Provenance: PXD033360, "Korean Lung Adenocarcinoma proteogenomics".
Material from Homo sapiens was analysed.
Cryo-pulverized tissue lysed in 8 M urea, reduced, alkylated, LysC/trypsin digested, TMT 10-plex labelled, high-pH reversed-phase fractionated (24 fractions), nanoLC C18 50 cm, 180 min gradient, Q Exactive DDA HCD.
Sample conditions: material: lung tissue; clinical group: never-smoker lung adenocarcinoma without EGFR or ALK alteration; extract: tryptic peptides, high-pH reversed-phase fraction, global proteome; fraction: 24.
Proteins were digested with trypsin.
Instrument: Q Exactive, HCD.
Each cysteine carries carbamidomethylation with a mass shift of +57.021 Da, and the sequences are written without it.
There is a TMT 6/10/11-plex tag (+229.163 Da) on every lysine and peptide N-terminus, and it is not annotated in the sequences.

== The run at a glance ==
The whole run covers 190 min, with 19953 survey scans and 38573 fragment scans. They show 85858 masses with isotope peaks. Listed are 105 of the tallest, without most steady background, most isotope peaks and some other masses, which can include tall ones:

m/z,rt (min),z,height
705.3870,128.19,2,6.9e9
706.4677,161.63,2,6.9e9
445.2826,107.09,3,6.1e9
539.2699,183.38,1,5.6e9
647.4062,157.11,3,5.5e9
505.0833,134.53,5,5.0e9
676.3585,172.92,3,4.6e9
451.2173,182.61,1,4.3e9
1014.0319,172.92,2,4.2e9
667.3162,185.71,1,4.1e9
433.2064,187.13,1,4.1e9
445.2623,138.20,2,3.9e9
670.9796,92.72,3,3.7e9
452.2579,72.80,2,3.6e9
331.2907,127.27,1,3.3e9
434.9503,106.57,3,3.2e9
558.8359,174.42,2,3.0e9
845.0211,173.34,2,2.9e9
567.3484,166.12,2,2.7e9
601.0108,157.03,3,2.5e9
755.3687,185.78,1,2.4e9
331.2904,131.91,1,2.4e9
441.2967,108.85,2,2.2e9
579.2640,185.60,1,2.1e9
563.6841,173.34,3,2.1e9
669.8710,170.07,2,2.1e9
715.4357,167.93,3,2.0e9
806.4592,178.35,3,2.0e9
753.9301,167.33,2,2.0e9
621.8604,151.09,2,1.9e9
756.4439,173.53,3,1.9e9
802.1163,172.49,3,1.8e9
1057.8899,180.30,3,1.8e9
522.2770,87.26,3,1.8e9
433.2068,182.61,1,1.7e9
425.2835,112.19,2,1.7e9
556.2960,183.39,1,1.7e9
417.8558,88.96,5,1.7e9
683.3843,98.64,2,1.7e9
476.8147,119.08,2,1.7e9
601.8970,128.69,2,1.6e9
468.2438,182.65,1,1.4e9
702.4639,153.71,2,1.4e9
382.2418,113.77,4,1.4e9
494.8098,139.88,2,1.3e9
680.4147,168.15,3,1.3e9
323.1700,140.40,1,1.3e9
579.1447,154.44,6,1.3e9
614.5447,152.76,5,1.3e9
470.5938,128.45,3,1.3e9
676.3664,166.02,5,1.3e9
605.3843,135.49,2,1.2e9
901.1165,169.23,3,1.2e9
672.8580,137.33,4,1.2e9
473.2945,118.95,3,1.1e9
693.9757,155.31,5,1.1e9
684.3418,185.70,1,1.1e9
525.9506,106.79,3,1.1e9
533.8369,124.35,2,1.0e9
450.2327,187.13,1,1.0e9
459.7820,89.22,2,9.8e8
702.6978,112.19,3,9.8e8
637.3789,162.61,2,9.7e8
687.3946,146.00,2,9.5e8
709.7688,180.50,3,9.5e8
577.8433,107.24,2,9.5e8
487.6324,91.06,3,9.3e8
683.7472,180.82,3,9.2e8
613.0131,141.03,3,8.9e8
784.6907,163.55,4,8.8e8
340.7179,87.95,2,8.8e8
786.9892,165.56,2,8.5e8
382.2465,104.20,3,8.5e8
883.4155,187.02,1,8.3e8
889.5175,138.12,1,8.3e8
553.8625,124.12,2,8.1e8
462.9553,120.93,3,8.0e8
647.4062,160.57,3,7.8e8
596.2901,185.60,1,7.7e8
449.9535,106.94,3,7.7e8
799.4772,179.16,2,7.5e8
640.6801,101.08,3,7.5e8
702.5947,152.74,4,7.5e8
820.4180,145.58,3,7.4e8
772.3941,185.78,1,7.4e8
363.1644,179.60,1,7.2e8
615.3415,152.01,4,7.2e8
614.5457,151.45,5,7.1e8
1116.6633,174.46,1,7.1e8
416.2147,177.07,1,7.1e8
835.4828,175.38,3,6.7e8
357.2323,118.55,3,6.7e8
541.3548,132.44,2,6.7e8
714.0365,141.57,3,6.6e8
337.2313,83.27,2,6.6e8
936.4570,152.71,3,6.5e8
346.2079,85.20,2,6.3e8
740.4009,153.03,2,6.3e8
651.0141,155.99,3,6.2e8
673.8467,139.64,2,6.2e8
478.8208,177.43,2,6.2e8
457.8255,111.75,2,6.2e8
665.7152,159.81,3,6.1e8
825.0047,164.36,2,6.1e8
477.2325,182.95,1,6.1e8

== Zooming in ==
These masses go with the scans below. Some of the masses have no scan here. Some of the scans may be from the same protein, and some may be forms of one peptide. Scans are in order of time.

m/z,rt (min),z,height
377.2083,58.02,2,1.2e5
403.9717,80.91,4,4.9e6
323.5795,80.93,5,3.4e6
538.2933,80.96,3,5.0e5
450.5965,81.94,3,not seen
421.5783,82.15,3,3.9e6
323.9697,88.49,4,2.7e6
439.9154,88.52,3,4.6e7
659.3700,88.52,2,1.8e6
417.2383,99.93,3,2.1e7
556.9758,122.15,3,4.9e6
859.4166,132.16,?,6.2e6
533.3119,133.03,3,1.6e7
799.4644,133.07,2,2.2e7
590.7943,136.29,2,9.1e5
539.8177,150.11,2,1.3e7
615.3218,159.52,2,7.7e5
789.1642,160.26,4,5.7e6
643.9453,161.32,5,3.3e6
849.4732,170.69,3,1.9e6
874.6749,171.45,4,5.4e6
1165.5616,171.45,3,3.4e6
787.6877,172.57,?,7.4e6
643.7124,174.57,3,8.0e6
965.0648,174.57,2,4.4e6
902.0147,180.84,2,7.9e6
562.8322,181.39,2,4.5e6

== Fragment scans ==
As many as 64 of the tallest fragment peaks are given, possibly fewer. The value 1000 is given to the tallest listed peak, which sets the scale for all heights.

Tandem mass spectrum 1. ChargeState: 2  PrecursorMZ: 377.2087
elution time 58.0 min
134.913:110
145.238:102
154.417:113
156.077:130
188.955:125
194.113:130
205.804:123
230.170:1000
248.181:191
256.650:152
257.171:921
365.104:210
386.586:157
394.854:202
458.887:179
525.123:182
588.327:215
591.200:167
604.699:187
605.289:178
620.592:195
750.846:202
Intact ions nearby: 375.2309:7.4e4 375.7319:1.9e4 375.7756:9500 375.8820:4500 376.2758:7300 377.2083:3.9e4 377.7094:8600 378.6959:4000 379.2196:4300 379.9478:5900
Annotated peaks: no ion series assigned
Best hit: unknown

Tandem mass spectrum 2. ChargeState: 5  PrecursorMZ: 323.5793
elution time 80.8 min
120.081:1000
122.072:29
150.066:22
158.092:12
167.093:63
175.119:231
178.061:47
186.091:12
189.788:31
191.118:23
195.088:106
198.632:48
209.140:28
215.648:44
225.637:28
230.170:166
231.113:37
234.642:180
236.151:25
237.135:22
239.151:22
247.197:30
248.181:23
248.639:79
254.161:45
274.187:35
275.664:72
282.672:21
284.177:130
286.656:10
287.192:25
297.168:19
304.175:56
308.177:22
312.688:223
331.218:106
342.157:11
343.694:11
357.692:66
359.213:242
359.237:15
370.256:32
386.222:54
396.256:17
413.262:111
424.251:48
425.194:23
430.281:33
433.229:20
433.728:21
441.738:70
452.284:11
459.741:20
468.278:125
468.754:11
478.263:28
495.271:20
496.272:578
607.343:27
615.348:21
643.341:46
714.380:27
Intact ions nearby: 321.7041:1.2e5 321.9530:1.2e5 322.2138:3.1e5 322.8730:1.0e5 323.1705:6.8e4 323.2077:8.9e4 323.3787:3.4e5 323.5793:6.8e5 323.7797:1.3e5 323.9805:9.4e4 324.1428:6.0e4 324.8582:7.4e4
Annotated peaks:
y1 +R: 175.119
y2 +R: 331.218
y3++ +V: 215.648
y4++ +H: 284.177
y4+++: 189.788
y5++ +G: 312.688
y6++ +F: 386.222
b1 +E: 359.213
b2 +H: 496.272
b2++: 248.639
b3 +F: 643.341
b4 +A: 714.380
b4++: 357.692
y1-NH3: 158.092
y3-NH3: 413.262
y4-NH3++: 275.664
y5-NH3: 607.343
y5-NH3++: 304.175
y7-NH3++: 441.738
b2-H2O: 478.263
a2: 468.278
a3: 615.348
internal-GH-CO: 167.093
internal-GH: 195.088
internal-HV-CO: 209.140
internal-HV: 237.135
internal-FGH: 342.157
imm(F): 120.081
whole tag: 230.170
Best hit: EHFAQFGHVRR via the M+1 peak
Confidence in the match: 0.99
Also possible: none

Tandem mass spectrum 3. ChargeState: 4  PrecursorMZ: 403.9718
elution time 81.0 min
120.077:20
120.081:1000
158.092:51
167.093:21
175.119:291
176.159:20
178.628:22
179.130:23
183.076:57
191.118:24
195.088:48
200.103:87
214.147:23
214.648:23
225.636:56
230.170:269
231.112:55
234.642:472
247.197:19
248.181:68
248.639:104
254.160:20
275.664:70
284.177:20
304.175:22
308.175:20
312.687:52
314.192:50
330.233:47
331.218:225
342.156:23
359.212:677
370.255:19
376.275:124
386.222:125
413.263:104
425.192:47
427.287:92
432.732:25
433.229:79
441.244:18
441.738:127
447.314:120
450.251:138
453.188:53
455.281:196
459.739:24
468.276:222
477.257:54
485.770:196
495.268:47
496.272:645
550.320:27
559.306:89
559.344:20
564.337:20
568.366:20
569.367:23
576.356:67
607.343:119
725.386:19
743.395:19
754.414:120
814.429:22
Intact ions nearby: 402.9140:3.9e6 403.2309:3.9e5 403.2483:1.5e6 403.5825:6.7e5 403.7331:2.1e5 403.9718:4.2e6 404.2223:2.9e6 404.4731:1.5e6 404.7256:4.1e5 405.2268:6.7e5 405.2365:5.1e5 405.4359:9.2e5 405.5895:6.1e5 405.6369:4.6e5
Annotated peaks:
y1 +R: 175.119
y2 +R: 331.218
y4++ +HV: 284.177
y5++ +G: 312.687
y6++ +F: 386.222
y7++ +Q: 450.251
y8++ +A: 485.770
y9++ +F: 559.306
b1 +E: 359.212
b2 +H: 496.272
b2++: 248.639
y1-NH3: 158.092
y2-NH3: 314.192
y3-NH3: 413.263
y4-NH3: 550.320
y4-NH3++: 275.664
y5-NH3: 607.343
y5-NH3++: 304.175
y6-NH3: 754.414
y7-NH3++: 441.738
y8-NH3++: 477.257
a2: 468.276
internal-GH-CO: 167.093
internal-GH: 195.088
internal-AQ: 200.103
internal-FGH: 342.156
imm(F): 120.081
whole tag: 230.170
Best hit: EHFAQFGHVRR
Confidence in the match: 0.99
Also possible: none

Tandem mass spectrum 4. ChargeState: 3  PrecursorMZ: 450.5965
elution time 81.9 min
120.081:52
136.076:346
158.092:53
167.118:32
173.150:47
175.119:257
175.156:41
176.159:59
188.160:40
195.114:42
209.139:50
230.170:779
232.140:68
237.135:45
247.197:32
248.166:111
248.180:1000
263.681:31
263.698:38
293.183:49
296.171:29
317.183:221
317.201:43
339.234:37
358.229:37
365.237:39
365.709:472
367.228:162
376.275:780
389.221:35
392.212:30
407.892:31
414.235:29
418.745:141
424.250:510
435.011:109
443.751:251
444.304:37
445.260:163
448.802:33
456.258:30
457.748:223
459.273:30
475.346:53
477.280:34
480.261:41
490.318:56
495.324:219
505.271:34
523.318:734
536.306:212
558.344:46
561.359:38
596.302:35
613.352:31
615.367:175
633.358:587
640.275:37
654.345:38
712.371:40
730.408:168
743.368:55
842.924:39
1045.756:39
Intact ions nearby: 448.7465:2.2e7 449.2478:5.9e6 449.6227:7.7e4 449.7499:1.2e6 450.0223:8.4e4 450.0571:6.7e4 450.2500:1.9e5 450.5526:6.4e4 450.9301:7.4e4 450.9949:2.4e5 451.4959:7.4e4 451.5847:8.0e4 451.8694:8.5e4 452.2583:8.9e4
Annotated peaks:
y1 +K: 376.275
y2 +C: 536.306
y3 +P: 633.358
y3++: 317.183
y4 +P: 730.408
y4++: 365.709
y5++ +P: 414.235
b1 +H: 367.228
b2 +G: 424.250
b3 +V: 523.318
a1: 339.234
a3: 495.324
internal-PP-CO: 167.118
internal-PP: 195.114
whole tag: 230.170
Best hit: HGVPPPCK
Confidence in the match: 0.99
Also possible: none

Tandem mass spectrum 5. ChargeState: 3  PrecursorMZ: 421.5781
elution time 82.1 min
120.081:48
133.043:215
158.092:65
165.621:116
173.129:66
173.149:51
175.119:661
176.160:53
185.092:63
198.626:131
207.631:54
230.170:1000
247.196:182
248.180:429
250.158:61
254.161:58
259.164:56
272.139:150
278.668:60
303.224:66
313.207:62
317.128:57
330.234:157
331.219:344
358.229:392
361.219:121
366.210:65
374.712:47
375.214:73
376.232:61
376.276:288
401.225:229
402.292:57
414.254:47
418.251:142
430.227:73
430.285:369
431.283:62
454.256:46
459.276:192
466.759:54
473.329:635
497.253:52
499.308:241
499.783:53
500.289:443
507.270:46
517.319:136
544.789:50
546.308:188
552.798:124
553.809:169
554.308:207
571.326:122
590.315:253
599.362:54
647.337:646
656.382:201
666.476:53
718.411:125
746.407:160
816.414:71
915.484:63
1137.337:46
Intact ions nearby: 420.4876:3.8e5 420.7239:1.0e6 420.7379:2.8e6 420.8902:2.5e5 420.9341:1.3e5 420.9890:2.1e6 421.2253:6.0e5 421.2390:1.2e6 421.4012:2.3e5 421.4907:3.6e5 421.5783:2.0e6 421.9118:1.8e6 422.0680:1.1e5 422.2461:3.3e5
Annotated peaks:
y1 +R: 175.119
y3 +SR: 418.251
y4 +V: 517.319
y4++: 259.164
y8++: 466.759
b1 +T: 331.219
b2 +V: 430.285
b3 +C: 590.315
b4 +G: 647.337
b5 +V: 746.407
y1-NH3: 158.092
y2-H2O: 313.207
y3-NH3: 401.225
y4-H2O: 499.308
y4-NH3: 500.289
y4-H2O++: 250.158
y5-NH3: 599.362
y6-NH3: 656.382
y7-NH3: 816.414
y8-NH3: 915.484
a1: 303.224
a2: 402.292
a5: 718.411
internal-VCG: 317.128
imm(C(cam)): 133.043
whole tag: 230.170
Best hit: TVCGVVSRR
Confidence in the match: 0.99
Also possible: none

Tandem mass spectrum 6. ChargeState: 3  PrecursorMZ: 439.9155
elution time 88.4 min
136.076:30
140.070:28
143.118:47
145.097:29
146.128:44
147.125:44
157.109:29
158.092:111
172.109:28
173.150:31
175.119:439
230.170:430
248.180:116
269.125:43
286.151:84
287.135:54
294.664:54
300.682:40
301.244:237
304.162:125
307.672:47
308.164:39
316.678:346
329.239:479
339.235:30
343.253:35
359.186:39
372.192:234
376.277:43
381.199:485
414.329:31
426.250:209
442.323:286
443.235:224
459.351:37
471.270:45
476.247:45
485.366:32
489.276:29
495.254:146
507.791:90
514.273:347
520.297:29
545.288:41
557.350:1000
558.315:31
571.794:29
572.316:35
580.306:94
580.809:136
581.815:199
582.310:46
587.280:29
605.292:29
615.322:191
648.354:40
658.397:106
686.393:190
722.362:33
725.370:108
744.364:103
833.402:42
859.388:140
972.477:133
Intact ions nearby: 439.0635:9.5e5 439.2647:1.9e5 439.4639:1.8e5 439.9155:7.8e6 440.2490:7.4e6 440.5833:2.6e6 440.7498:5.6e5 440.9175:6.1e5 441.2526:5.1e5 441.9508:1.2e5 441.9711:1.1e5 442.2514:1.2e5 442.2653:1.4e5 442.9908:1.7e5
Annotated peaks:
y1 +R: 175.119
y2 +E: 304.162
y5++ +TAR: 316.678
y6++ +E: 381.199
y8++ +LD: 495.254
b1 +V: 329.239
b2 +L: 442.323
b3 +D: 557.350
b4 +E: 686.393
b7++ +TAR: 507.791
b8++ +E: 572.316
y1-H2O: 157.109
y1-NH3: 158.092
y2-H2O: 286.151
y2-NH3: 287.135
y3-NH3: 443.235
y4-NH3: 514.273
y5-NH3: 615.322
y5-H2O++: 307.672
y5-NH3++: 308.164
y6-NH3: 744.364
y6-H2O++: 372.192
y7-NH3: 859.388
y8-NH3: 972.477
a1: 301.244
a2: 414.329
a4: 658.397
whole tag: 230.170
Best hit: VLDETARER
Confidence in the match: 0.99
Also possible: none

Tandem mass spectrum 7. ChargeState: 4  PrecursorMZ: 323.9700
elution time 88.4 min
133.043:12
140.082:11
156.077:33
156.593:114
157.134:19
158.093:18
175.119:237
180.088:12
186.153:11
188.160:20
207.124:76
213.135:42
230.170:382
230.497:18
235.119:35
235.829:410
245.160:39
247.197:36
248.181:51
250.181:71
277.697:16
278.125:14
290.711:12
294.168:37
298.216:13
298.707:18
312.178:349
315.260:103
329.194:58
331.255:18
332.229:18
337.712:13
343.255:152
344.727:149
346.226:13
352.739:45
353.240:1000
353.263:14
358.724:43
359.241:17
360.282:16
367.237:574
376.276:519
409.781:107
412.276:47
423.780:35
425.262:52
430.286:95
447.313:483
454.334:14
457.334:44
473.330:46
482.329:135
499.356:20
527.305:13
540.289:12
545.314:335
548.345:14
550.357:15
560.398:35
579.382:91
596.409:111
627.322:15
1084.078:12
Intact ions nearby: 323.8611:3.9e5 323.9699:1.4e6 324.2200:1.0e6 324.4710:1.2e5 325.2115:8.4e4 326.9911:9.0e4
Annotated peaks:
y1 +K: 376.276
y2 +A: 447.313
y3 +L: 560.398
y4++++ +H: 175.119
b1 +L: 343.255
b2 +R: 499.356
b2++: 250.181
b3 +P: 596.409
b3++: 298.707
b4++ +H: 367.237
b4+++: 245.160
b5++ +L: 423.780
y2-NH3: 430.286
b2-NH3: 482.329
b3-NH3: 579.382
b4-NH3++: 358.724
a1: 315.260
whole tag: 230.170
Best hit: LRPHLAK
Confidence in the match: 0.99
Also possible: none

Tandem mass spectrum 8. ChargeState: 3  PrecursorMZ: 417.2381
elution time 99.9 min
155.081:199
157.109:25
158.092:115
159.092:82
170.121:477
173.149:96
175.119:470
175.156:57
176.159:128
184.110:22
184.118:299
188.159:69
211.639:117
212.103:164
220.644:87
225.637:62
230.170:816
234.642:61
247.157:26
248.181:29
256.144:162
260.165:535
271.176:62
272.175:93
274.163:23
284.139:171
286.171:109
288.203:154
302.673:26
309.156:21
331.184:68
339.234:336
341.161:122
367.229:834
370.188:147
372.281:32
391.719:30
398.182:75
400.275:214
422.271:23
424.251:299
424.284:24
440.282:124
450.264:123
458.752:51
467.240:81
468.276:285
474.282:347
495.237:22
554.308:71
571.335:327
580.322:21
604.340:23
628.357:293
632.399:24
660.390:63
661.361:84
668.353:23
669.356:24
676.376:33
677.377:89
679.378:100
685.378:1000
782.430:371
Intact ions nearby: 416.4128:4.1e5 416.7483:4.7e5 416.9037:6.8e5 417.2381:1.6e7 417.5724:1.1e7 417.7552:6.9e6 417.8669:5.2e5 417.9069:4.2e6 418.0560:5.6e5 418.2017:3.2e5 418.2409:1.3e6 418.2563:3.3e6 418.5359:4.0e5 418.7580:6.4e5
Annotated peaks:
y1 +R: 175.119
y2 +I: 288.203
y3 +W: 474.282
y4 +P: 571.335
y4++: 286.171
y5 +G: 628.357
y6 +G: 685.378
y7 +P: 782.430
y7++: 391.719
b1 +H: 367.229
b1++: 184.118
b2 +T: 468.276
b2++: 234.642
b5 +PGG: 679.378
y1-H2O: 157.109
y1-NH3: 158.092
y2-NH3: 271.176
y4-NH3: 554.308
y6-NH3: 668.353
b2-H2O: 450.264
b2-H2O++: 225.637
b3-H2O++: 274.163
b4-H2O: 604.340
b4-H2O++: 302.673
b5-H2O: 661.361
b5-H2O++: 331.184
a1: 339.234
a2: 440.282
internal-PG: 155.081
internal-PGG: 212.103
internal-PW-CO: 256.144
internal-PW: 284.139
internal-PGGP: 309.156
internal-GPW: 341.161
internal-GGPW: 398.182
internal-PGGPW: 495.237
imm(W): 159.092
whole tag: 230.170
Best hit: HTPGGPWIR
Confidence in the match: 0.99
Also possible: none

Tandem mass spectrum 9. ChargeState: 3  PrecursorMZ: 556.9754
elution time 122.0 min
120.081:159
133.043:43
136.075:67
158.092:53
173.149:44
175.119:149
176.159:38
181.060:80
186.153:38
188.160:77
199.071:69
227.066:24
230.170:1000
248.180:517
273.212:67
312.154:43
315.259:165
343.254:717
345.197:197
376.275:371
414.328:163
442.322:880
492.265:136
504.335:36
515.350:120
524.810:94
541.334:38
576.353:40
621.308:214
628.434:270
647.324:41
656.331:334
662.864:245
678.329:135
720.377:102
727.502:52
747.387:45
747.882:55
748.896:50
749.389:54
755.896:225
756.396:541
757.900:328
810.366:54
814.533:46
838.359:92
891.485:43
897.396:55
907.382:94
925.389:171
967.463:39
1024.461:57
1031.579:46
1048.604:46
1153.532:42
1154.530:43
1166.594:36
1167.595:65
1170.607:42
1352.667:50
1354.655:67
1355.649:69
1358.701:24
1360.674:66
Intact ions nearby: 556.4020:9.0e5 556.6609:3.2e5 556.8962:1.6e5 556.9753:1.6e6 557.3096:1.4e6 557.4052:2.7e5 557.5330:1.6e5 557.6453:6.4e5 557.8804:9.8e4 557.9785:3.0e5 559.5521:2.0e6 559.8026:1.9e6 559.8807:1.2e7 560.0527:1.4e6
Annotated peaks:
y1 +K: 376.275
y7: 1048.604
y7++: 524.810
y9++ +FE: 662.864
b1 +D: 345.197
b2 +F: 492.265
b3 +E: 621.308
b4 +G: 678.329
b5 +C: 838.359
b6 +S: 925.389
b7 +V: 1024.461
b9++ +LR: 647.324
y2-NH3: 515.350
y3-NH3: 628.434
y4-NH3: 727.502
y5-NH3: 814.533
y7-NH3: 1031.579
b6-H2O: 907.382
a5: 810.366
a6: 897.396
imm(F): 120.081
imm(C(cam)): 133.043
whole tag: 230.170
Best hit: DFEGCSVLRK
Confidence in the match: 0.99
Also possible: none

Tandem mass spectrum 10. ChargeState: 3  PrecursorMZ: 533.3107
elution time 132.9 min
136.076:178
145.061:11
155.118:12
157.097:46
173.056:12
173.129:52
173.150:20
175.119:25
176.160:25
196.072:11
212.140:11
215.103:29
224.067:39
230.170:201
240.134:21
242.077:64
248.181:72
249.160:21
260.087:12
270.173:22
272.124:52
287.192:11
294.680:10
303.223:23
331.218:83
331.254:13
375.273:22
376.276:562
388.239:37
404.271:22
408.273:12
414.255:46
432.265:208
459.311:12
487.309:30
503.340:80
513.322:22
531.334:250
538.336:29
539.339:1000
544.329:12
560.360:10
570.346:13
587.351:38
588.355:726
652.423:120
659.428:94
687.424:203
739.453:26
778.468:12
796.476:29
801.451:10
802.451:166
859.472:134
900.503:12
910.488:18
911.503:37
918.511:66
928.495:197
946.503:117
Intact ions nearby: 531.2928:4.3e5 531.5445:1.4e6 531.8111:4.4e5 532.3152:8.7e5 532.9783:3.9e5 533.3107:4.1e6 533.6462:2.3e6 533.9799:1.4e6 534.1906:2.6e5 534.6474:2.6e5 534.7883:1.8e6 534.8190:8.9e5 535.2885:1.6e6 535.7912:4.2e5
Annotated peaks:
y1 +K: 376.276
y2 +Y: 539.339
y2++: 270.173
y3 +L: 652.423
y4 +S: 739.453
y5 +G: 796.476
y6 +D: 911.503
b1 +T: 331.218
b2 +T: 432.265
b3 +V: 531.334
b4 +G: 588.355
b5 +V: 687.424
b6 +D: 802.451
b7 +G: 859.472
b8 +S: 946.503
y5-H2O: 778.468
b2-H2O: 414.255
b3-H2O: 513.322
b4-H2O: 570.346
b8-H2O: 928.495
a1: 303.223
a2: 404.271
a3: 503.340
a4: 560.360
a5: 659.428
a8: 918.511
internal-GS: 145.061
internal-VG: 157.097
internal-DG: 173.056
internal-VD: 215.103
internal-DGS-H2O: 242.077
internal-DGS: 260.087
internal-GVD: 272.124
imm(Y): 136.076
whole tag: 230.170
Best hit: TTVGVDGSLYK
Confidence in the match: 0.99
Also possible: none

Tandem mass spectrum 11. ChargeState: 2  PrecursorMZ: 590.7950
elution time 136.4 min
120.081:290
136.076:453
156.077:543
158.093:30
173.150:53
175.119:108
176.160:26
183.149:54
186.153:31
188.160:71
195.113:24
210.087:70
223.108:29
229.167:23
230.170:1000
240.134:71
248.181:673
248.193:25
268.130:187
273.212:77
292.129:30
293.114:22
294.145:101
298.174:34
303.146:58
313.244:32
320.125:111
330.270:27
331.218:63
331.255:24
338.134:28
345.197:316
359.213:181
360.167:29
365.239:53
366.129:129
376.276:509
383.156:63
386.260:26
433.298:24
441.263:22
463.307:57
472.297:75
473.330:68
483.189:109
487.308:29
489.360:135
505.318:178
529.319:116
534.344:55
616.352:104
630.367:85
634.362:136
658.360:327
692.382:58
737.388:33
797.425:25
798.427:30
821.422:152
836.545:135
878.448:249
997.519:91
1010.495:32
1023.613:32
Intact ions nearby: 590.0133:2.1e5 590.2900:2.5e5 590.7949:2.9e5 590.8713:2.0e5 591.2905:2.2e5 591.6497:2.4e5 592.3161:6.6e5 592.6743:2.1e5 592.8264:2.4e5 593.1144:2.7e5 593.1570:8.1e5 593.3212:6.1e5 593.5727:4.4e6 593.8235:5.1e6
Annotated peaks:
y1 +H: 156.077
y2 +F: 303.146
y3 +G: 360.167
b1 +E: 359.213
b2 +L: 472.297
b3 +G: 529.319
b4 +E: 658.360
b5 +Y: 821.422
b6 +G: 878.448
a1: 331.218
a4: 630.367
imm(F): 120.081
imm(Y): 136.076
whole tag: 230.170
Best hit: ELGEYGFH
Confidence in the match: 0.99
Also possible: none

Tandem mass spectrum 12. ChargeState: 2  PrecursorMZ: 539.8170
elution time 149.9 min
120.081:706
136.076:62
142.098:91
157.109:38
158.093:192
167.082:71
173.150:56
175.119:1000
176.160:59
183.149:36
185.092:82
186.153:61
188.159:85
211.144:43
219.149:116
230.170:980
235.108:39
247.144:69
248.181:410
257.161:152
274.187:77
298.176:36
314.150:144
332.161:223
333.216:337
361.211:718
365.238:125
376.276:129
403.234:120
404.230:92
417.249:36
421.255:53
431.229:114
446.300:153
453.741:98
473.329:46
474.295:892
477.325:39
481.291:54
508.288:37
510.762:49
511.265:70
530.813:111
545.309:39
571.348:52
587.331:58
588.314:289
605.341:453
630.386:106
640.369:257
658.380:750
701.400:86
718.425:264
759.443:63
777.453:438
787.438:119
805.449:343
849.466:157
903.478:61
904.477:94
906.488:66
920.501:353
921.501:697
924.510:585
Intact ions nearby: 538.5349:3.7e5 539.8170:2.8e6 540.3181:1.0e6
Annotated peaks:
y1 +R: 175.119
y2 +V: 274.187
y3 +F: 421.255
y4 +S: 508.288
y5 +P: 605.341
y6 +L: 718.425
b1 +M: 361.211
b2 +L: 474.295
b3 +P: 571.348
b4 +S: 658.380
b5 +F: 805.449
y1-H2O: 157.109
y1-NH3: 158.093
y2-NH3: 257.161
y3-NH3: 404.230
y5-H2O: 587.331
y5-NH3: 588.314
y6-NH3: 701.400
b4-H2O: 640.369
b5-H2O: 787.438
a1: 333.216
a2: 446.300
a4: 630.386
a5: 777.453
parent-H2O++: 530.813
internal-PS-H2O: 167.082
internal-LP-CO: 183.149
internal-PS: 185.092
internal-LP: 211.144
internal-FV-CO: 219.149
internal-SF: 235.108
internal-FV: 247.144
internal-LPS: 298.176
internal-PSF-H2O: 314.150
internal-PSF: 332.161
internal-PSFV: 431.229
imm(F): 120.081
whole tag: 230.170
Best hit: MLPSFVR
Confidence in the match: 0.99
Also possible: none

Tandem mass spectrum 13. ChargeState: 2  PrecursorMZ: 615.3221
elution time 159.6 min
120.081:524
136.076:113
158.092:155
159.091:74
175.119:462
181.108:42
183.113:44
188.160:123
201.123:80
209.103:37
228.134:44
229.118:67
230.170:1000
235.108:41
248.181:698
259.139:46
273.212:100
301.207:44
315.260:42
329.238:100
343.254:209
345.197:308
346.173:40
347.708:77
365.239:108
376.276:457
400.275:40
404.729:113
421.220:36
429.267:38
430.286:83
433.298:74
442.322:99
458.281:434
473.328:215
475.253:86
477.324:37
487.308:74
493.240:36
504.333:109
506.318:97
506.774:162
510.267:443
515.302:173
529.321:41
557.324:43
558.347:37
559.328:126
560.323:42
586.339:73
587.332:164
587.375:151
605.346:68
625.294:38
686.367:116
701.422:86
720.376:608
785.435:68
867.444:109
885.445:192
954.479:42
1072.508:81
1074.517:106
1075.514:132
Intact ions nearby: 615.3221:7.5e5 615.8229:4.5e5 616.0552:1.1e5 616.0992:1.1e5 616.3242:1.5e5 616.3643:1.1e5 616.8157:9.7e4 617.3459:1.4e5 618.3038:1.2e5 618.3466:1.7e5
Annotated peaks:
y1 +R: 175.119
y4 +FST: 510.267
y5 +D: 625.294
y7 +LF: 885.445
b1 +D: 345.197
b2 +L: 458.281
b3 +F: 605.346
b4 +D: 720.376
b5 +F: 867.444
b6 +S: 954.479
y1-NH3: 158.092
y2-NH3: 259.139
y3-NH3: 346.173
y4-NH3: 493.240
a2: 430.286
imm(F): 120.081
whole tag: 230.170
Best hit: DLFDFSTR
Confidence in the match: 0.99
Also possible: none

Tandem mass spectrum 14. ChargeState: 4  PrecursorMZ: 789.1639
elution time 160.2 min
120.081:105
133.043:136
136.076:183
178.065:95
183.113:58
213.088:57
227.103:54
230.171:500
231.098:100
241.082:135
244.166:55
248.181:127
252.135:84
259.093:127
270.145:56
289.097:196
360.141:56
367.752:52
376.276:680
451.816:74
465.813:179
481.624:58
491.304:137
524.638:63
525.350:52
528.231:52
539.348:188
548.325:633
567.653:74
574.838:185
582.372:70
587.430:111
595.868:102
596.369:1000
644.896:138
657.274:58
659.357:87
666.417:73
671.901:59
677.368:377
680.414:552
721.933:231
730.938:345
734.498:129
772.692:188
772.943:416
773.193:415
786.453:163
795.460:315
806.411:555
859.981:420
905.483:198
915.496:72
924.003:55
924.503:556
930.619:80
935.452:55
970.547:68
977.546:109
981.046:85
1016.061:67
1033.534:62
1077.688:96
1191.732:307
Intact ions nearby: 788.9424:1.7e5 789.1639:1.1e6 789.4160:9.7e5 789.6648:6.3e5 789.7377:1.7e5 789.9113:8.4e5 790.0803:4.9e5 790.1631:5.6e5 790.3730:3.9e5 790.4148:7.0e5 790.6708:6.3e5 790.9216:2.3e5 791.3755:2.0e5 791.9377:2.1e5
Annotated peaks:
y1 +K: 376.276
y2 +D: 491.304
y3 +G: 548.325
y4 +E: 677.368
y5 +E: 806.411
y6 +V: 905.483
y7 +Q: 1033.534
b1 +K: 587.430
b2 +F: 734.498
b2++: 367.752
b4 +PV: 930.619
b4++: 465.813
b5 +F: 1077.688
b5++: 539.348
b6 +N: 1191.732
b6++: 596.369
b7++ +P: 644.896
b8++ +A: 680.414
b9++ +T: 730.938
b10++ +E: 795.460
b11++ +E: 859.981
b12++ +E: 924.503
b13++ +L: 981.046
y4-H2O: 659.357
b8-NH3++: 671.901
b9-H2O++: 721.933
b10-H2O++: 786.453
b12-H2O++: 915.496
internal-TE-H2O: 213.088
internal-TE: 231.098
internal-EE-H2O: 241.082
internal-PAT-H2O: 252.135
internal-EE: 259.093
internal-PAT: 270.145
internal-CQ: 289.097
internal-TEE: 360.141
internal-PATEE: 528.231
internal-PATEEE: 657.274
imm(F): 120.081
imm(C(cam)): 133.043
whole tag: 230.171
Best hit: KFPVFNPATEEELCQVEEGDK
Confidence in the match: 0.99
Also possible: none

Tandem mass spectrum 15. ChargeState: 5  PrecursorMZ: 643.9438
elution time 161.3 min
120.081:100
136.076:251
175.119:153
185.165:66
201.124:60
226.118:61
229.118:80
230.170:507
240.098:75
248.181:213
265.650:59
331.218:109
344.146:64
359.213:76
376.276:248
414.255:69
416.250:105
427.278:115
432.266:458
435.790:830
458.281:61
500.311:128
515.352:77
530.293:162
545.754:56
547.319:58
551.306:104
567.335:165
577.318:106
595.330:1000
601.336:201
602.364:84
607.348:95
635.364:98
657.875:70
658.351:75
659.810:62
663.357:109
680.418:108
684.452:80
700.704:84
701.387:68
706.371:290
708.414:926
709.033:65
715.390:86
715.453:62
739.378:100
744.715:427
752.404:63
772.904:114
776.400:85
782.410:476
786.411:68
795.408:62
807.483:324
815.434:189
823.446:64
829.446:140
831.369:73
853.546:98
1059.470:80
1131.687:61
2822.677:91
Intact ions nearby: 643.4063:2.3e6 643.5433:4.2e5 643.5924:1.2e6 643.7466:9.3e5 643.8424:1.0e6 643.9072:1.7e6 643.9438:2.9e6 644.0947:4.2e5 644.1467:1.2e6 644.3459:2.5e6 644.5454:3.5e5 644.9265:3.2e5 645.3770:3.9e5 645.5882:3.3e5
Annotated peaks:
y1 +K: 376.276
y5++: 435.790
y6++ +E: 500.311
b1 +T: 331.218
b2 +T: 432.266
b3 +Y: 595.330
b4 +L: 708.414
b5 +V: 807.483
y2-NH3: 515.352
y5-NH3: 853.546
y5-NH3++: 427.278
b2-H2O: 414.255
b3-H2O: 577.318
a3: 567.335
a4: 680.418
internal-LD-CO: 201.124
internal-PQ: 226.118
internal-LD: 229.118
imm(F): 120.081
imm(Y): 136.076
whole tag: 230.170
Best hit: TTYLVLDEADRMLDM[Oxidation]GFEPQIRK
Confidence in the match: 0.45
Also possible: TTYLVLDEADRM[Oxidation]LDMGFEPQIRK 0.40
Localization is not certain.

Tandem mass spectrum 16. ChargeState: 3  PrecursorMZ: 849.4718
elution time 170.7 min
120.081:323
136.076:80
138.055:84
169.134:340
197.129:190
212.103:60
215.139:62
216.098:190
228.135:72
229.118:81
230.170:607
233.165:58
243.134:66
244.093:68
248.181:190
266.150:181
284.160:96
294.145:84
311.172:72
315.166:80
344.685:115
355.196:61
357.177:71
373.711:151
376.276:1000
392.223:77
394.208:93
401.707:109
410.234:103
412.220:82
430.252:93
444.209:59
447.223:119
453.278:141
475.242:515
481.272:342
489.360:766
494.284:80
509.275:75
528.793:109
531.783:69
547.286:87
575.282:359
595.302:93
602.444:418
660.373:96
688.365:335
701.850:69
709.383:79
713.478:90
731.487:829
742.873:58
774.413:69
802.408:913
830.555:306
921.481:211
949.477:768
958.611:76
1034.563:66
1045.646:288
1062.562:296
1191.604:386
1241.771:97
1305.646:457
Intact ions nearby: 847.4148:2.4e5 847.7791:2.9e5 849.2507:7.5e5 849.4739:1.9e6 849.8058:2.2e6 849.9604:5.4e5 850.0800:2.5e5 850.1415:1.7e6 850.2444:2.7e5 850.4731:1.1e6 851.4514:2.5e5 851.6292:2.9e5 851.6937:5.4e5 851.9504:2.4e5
Annotated peaks:
y1 +K: 376.276
y2 +L: 489.360
y3 +I: 602.444
y4 +E: 731.487
y5 +V: 830.555
y6 +Q: 958.611
y7 +S: 1045.646
y9 +PV: 1241.771
b2 +GC: 447.223
b3 +Q: 575.282
b4 +L: 688.365
b5 +N: 802.408
b6 +F: 949.477
b7 +I: 1062.562
b8 +E: 1191.604
b9 +N: 1305.646
y4-H2O: 713.478
a3: 547.286
a4: 660.373
a5: 774.413
a6: 921.481
a7: 1034.563
internal-PV-CO: 169.134
internal-PV: 197.129
internal-NP: 212.103
internal-IE-CO: 215.139
internal-SQ: 216.098
internal-LN: 228.135
internal-VE: 229.118
internal-IE: 243.134
internal-EN: 244.093
internal-PVS-H2O: 266.150
internal-PVS: 284.160
internal-NPV: 311.172
internal-VSQ: 315.166
internal-IEN: 357.177
internal-PVSQ: 412.220
internal-SQVE: 444.209
imm(F): 120.081
whole tag: 230.170
Best hit: GCQLNFIENPVSQVEILK
Confidence in the match: 0.99
Also possible: none

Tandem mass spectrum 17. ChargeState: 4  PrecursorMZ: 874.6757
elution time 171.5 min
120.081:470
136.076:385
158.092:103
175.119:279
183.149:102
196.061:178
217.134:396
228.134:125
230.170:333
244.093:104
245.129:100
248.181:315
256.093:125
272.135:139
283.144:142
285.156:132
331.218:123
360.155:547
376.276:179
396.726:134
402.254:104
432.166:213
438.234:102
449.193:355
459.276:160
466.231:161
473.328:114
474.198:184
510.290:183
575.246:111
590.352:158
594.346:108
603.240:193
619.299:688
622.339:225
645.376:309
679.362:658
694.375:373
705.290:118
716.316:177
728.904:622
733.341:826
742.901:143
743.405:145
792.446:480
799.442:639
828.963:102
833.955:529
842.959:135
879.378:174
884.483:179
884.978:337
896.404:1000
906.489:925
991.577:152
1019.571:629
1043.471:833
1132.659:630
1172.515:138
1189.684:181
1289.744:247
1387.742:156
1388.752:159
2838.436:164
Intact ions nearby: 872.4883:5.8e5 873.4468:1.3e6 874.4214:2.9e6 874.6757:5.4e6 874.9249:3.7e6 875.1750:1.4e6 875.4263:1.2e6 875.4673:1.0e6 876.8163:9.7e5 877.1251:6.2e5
Annotated peaks:
y1 +R: 175.119
y3 +CN: 449.193
y5 +GL: 619.299
y6 +N: 733.341
y7 +Y: 896.404
y8 +F: 1043.471
y9 +E: 1172.515
b1 +T: 331.218
b2 +A: 402.254
b3 +G: 459.276
b4 +Y: 622.339
b5 +G: 679.362
b6 +I: 792.446
b7 +N: 906.489
b8 +I: 1019.571
b9 +L: 1132.659
b10 +G: 1189.684
y1-NH3: 158.092
y2-NH3: 272.135
y3-NH3: 432.166
y6-NH3: 716.316
y7-NH3: 879.378
b12-CH4SO: 1387.742
a4: 594.346
a8: 991.577
internal-PF-CO: 217.134
internal-IN: 228.134
internal-NE: 244.093
internal-PF: 245.129
internal-GIN: 285.156
internal-PFD: 360.155
internal-PFDN: 474.198
internal-PFDNE: 603.240
imm(F): 120.081
imm(Y): 136.076
whole tag: 230.170
b12-CH4SO isotope: 1388.752
Best hit: TAGYGINILGM[Oxidation]DPLSTPFDNEFYNGLCNR via the M+1 peak
Confidence in the match: 0.55
Also possible: TAGYGINILGMDPLSTP[Oxidation]FDNEFYNGLCNR via the M+1 peak 0.15; TAGYGINILGMDP[Oxidation]LSTPFDNEFYNGLCNR via the M+1 peak 0.15; none of these 0.15
Localization is not certain.

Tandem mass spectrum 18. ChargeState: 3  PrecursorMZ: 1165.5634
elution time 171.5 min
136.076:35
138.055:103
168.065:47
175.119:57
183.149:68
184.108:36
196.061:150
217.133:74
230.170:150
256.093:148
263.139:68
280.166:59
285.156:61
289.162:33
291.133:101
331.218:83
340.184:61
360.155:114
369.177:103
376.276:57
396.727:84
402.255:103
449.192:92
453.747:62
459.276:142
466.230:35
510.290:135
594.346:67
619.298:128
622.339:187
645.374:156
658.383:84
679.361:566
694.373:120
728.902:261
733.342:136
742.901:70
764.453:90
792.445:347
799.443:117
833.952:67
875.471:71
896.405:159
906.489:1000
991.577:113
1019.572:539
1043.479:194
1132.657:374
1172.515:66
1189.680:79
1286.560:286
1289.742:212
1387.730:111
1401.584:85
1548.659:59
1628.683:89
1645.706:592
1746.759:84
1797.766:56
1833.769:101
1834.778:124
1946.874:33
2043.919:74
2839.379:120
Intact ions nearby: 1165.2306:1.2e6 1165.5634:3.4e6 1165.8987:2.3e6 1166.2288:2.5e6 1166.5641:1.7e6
Annotated peaks:
y1 +R: 175.119
y2 +N: 289.162
y3 +C: 449.192
y5 +GL: 619.298
y6 +N: 733.342
y7 +Y: 896.405
y8 +F: 1043.479
y9 +E: 1172.515
y10 +N: 1286.560
y11 +D: 1401.584
y12 +F: 1548.659
y13 +P: 1645.706
y14 +T: 1746.759
y16 +LS: 1946.874
y17 +P: 2043.919
b1 +T: 331.218
b2 +A: 402.255
b3 +G: 459.276
b4 +Y: 622.339
b5 +G: 679.361
b6 +I: 792.445
b7 +N: 906.489
b8 +I: 1019.572
b9 +L: 1132.657
b10 +G: 1189.680
y13-NH3: 1628.683
a4: 594.346
a6: 764.453
a8: 991.577
internal-GIN: 285.156
internal-PFD: 360.155
imm(Y): 136.076
whole tag: 230.170
Best hit: TAGYGINILGM[Oxidation]DPLSTPFDNEFYNGLCNR
Confidence in the match: 0.90
Also possible: none

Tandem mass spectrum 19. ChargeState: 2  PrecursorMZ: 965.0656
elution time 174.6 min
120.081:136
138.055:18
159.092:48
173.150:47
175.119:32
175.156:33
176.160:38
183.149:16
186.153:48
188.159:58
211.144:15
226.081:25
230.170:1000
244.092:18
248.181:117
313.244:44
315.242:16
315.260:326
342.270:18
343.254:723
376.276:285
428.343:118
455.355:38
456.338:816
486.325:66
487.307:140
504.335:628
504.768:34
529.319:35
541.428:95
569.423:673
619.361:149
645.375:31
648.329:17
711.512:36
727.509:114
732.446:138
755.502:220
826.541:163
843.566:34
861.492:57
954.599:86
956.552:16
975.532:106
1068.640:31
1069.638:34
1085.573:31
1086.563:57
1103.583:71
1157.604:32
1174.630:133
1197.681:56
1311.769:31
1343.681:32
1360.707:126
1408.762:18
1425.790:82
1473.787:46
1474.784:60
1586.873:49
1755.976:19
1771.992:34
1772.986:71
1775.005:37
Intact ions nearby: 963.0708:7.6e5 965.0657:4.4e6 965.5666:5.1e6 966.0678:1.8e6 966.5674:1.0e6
Annotated peaks:
y1 +K: 376.276
y2 +Q: 504.335
y3 +D: 619.361
y4 +L: 732.446
y5 +E: 861.492
y6 +N: 975.532
y7 +Q: 1103.583
y8 +A: 1174.630
y9 +W: 1360.707
y10 +L: 1473.787
y11 +L: 1586.873
b1 +L: 343.254
b2 +L: 456.338
b3 +L: 569.423
b4 +W: 755.502
b5 +A: 826.541
b6 +Q: 954.599
b7 +N: 1068.640
b8 +E: 1197.681
b10 +LD: 1425.790
y2-H2O: 486.325
y2-NH3: 487.307
y7-H2O: 1085.573
y7-NH3: 1086.563
y8-NH3: 1157.604
y9-NH3: 1343.681
b10-NH3: 1408.762
a1: 315.260
a2: 428.343
a3: 541.428
a4: 727.509
parent-NH3++: 956.552
internal-NE-H2O: 226.081
internal-NE: 244.092
imm(W): 159.092
whole tag: 230.170
b7 isotope: 1069.638
y10 isotope: 1474.784
Best hit: LLLWAQNELDQK
Confidence in the match: 0.99
Also possible: none

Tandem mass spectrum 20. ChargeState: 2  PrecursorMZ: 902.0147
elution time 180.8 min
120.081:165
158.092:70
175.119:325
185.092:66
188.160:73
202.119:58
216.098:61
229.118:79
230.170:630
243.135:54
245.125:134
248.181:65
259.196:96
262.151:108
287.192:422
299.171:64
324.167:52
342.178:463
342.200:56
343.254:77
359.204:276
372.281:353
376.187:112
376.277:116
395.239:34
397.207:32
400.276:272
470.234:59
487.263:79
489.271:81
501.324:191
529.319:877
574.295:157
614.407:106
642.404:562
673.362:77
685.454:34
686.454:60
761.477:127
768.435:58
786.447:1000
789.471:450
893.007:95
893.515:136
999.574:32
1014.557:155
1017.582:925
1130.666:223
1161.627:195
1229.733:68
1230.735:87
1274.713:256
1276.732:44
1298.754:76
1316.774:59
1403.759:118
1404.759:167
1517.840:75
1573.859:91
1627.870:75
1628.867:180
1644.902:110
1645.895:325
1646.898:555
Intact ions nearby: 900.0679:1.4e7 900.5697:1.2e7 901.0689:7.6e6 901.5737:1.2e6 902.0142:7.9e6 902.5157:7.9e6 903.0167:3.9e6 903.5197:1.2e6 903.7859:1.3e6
Annotated peaks:
y1 +R: 175.119
y2 +S: 262.151
y3 +P: 359.204
y4 +Q: 487.263
y5 +S: 574.295
y6 +V: 673.362
y7 +L: 786.447
y9 +LD: 1014.557
y10 +F: 1161.627
y11 +L: 1274.713
y12 +E: 1403.759
b1 +G: 287.192
b2 +L: 400.276
b3 +E: 529.319
b4 +L: 642.404
b5 +F: 789.471
b7 +LD: 1017.582
b8 +L: 1130.666
b9 +V: 1229.733
b10 +S: 1316.774
y1-NH3: 158.092
y2-NH3: 245.125
y3-NH3: 342.178
y4-NH3: 470.234
y7-H2O: 768.435
b7-H2O: 999.574
b10-H2O: 1298.754
a1: 259.196
a2: 372.281
a3: 501.324
a4: 614.407
a5: 761.477
parent-H2O++: 893.007
internal-PS: 185.092
internal-SQ: 216.098
internal-LD: 229.118
internal-LE: 243.135
internal-LDL: 342.200
internal-FLD: 376.187
internal-LFLD: 489.271
imm(F): 120.081
whole tag: 230.170
parent-H2O++ isotope: 893.515
b9 isotope: 1230.735
y12 isotope: 1404.759
Best hit: GLELFLDLVSQPSR
Confidence in the match: 0.99
Also possible: none

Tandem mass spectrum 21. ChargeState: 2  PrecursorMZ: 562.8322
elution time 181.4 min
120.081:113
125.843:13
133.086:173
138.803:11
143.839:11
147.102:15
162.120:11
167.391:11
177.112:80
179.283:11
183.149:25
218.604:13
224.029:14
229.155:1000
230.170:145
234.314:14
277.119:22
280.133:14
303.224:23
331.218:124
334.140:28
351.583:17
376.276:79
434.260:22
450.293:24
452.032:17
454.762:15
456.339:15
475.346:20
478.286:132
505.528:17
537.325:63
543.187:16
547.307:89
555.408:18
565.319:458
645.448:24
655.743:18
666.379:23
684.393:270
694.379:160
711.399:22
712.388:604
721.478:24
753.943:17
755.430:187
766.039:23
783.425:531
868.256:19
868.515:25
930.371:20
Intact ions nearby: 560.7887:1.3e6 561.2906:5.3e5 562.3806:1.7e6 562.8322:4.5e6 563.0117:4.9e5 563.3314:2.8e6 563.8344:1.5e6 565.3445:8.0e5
Annotated peaks:
y2 +PL: 229.155
b1 +T: 331.218
b2 +F: 478.286
b3 +S: 565.319
b4 +F: 712.388
b5 +A: 783.425
b3-H2O: 547.307
b4-H2O: 694.379
a1: 303.224
a2: 450.293
a3: 537.325
a4: 684.393
a5: 755.430
imm(F): 120.081
whole tag: 230.170
Best hit: TFSFAIPL
Confidence in the match: 0.98
Also possible: none

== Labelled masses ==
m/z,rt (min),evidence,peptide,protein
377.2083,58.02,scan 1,unlabelled,-
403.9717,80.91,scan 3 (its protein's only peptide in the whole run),EHFAQFGHVRR,SLIRP (rests on one peptide)
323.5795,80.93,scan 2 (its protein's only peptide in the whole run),EHFAQFGHVRR via the M+1 peak,SLIRP (rests on one peptide)
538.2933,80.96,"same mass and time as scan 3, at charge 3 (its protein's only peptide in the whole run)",EHFAQFGHVRR,SLIRP (rests on one peptide)
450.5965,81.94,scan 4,HGVPPPCK,PTPN23
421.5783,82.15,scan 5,TVCGVVSRR,HK1
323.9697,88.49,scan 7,LRPHLAK,NSUN5
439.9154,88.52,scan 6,VLDETARER,LMNB2
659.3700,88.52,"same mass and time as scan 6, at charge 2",VLDETARER,LMNB2
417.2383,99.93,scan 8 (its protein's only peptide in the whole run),HTPGGPWIR,GMPPA (rests on one peptide)
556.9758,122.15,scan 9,DFEGCSVLRK,PTPN23
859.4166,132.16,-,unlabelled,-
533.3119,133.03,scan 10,TTVGVDGSLYK,HK1
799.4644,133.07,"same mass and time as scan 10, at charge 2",TTVGVDGSLYK,HK1
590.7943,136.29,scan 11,ELGEYGFH,ALDH1A1
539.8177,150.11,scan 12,MLPSFVR,HK1
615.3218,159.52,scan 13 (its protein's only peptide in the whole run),DLFDFSTR,WDR18 (rests on one peptide)
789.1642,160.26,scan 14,KFPVFNPATEEELCQVEEGDK,ALDH1A1
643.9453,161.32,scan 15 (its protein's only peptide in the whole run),TTYLVLDEADRMLDM[Oxidation]GFEPQIRK (site uncertain),DDX5 (rests on one peptide)
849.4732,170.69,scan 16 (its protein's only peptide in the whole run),GCQLNFIENPVSQVEILK,ITGB6 (rests on one peptide)
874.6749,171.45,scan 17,TAGYGINILGM[Oxidation]DPLSTPFDNEFYNGLCNR via the M+1 peak (site uncertain),C9
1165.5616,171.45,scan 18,TAGYGINILGM[Oxidation]DPLSTPFDNEFYNGLCNR,C9
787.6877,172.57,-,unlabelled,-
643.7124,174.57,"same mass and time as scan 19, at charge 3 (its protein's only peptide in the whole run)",LLLWAQNELDQK,GID8 (rests on one peptide)
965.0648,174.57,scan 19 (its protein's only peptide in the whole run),LLLWAQNELDQK,GID8 (rests on one peptide)
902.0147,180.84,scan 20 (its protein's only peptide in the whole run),GLELFLDLVSQPSR,GSTT2B (or a close relative) (rests on one peptide)
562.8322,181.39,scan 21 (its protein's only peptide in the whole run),TFSFAIPL,DDX50 (or a close relative) (rests on one peptide)

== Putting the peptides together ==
- Scans 4 and 9: 2 peptides of Tyrosine-protein phosphatase non-receptor type 23 (PTPN23, Q9H3S7). These scans cover residues 61-70 and 1460-1467 of its 1636 residues.
- Scans 5, 10 and 12: 3 peptides of Hexokinase-1 (HK1, P19367). These scans cover residues 408-418, 511-517 and 821-829 of its 917 residues.
- Scans 11 and 14: 2 peptides of Aldehyde dehydrogenase 1A1 (ALDH1A1, P00352). These scans cover residues 37-57 and 477-484 of its 501 residues.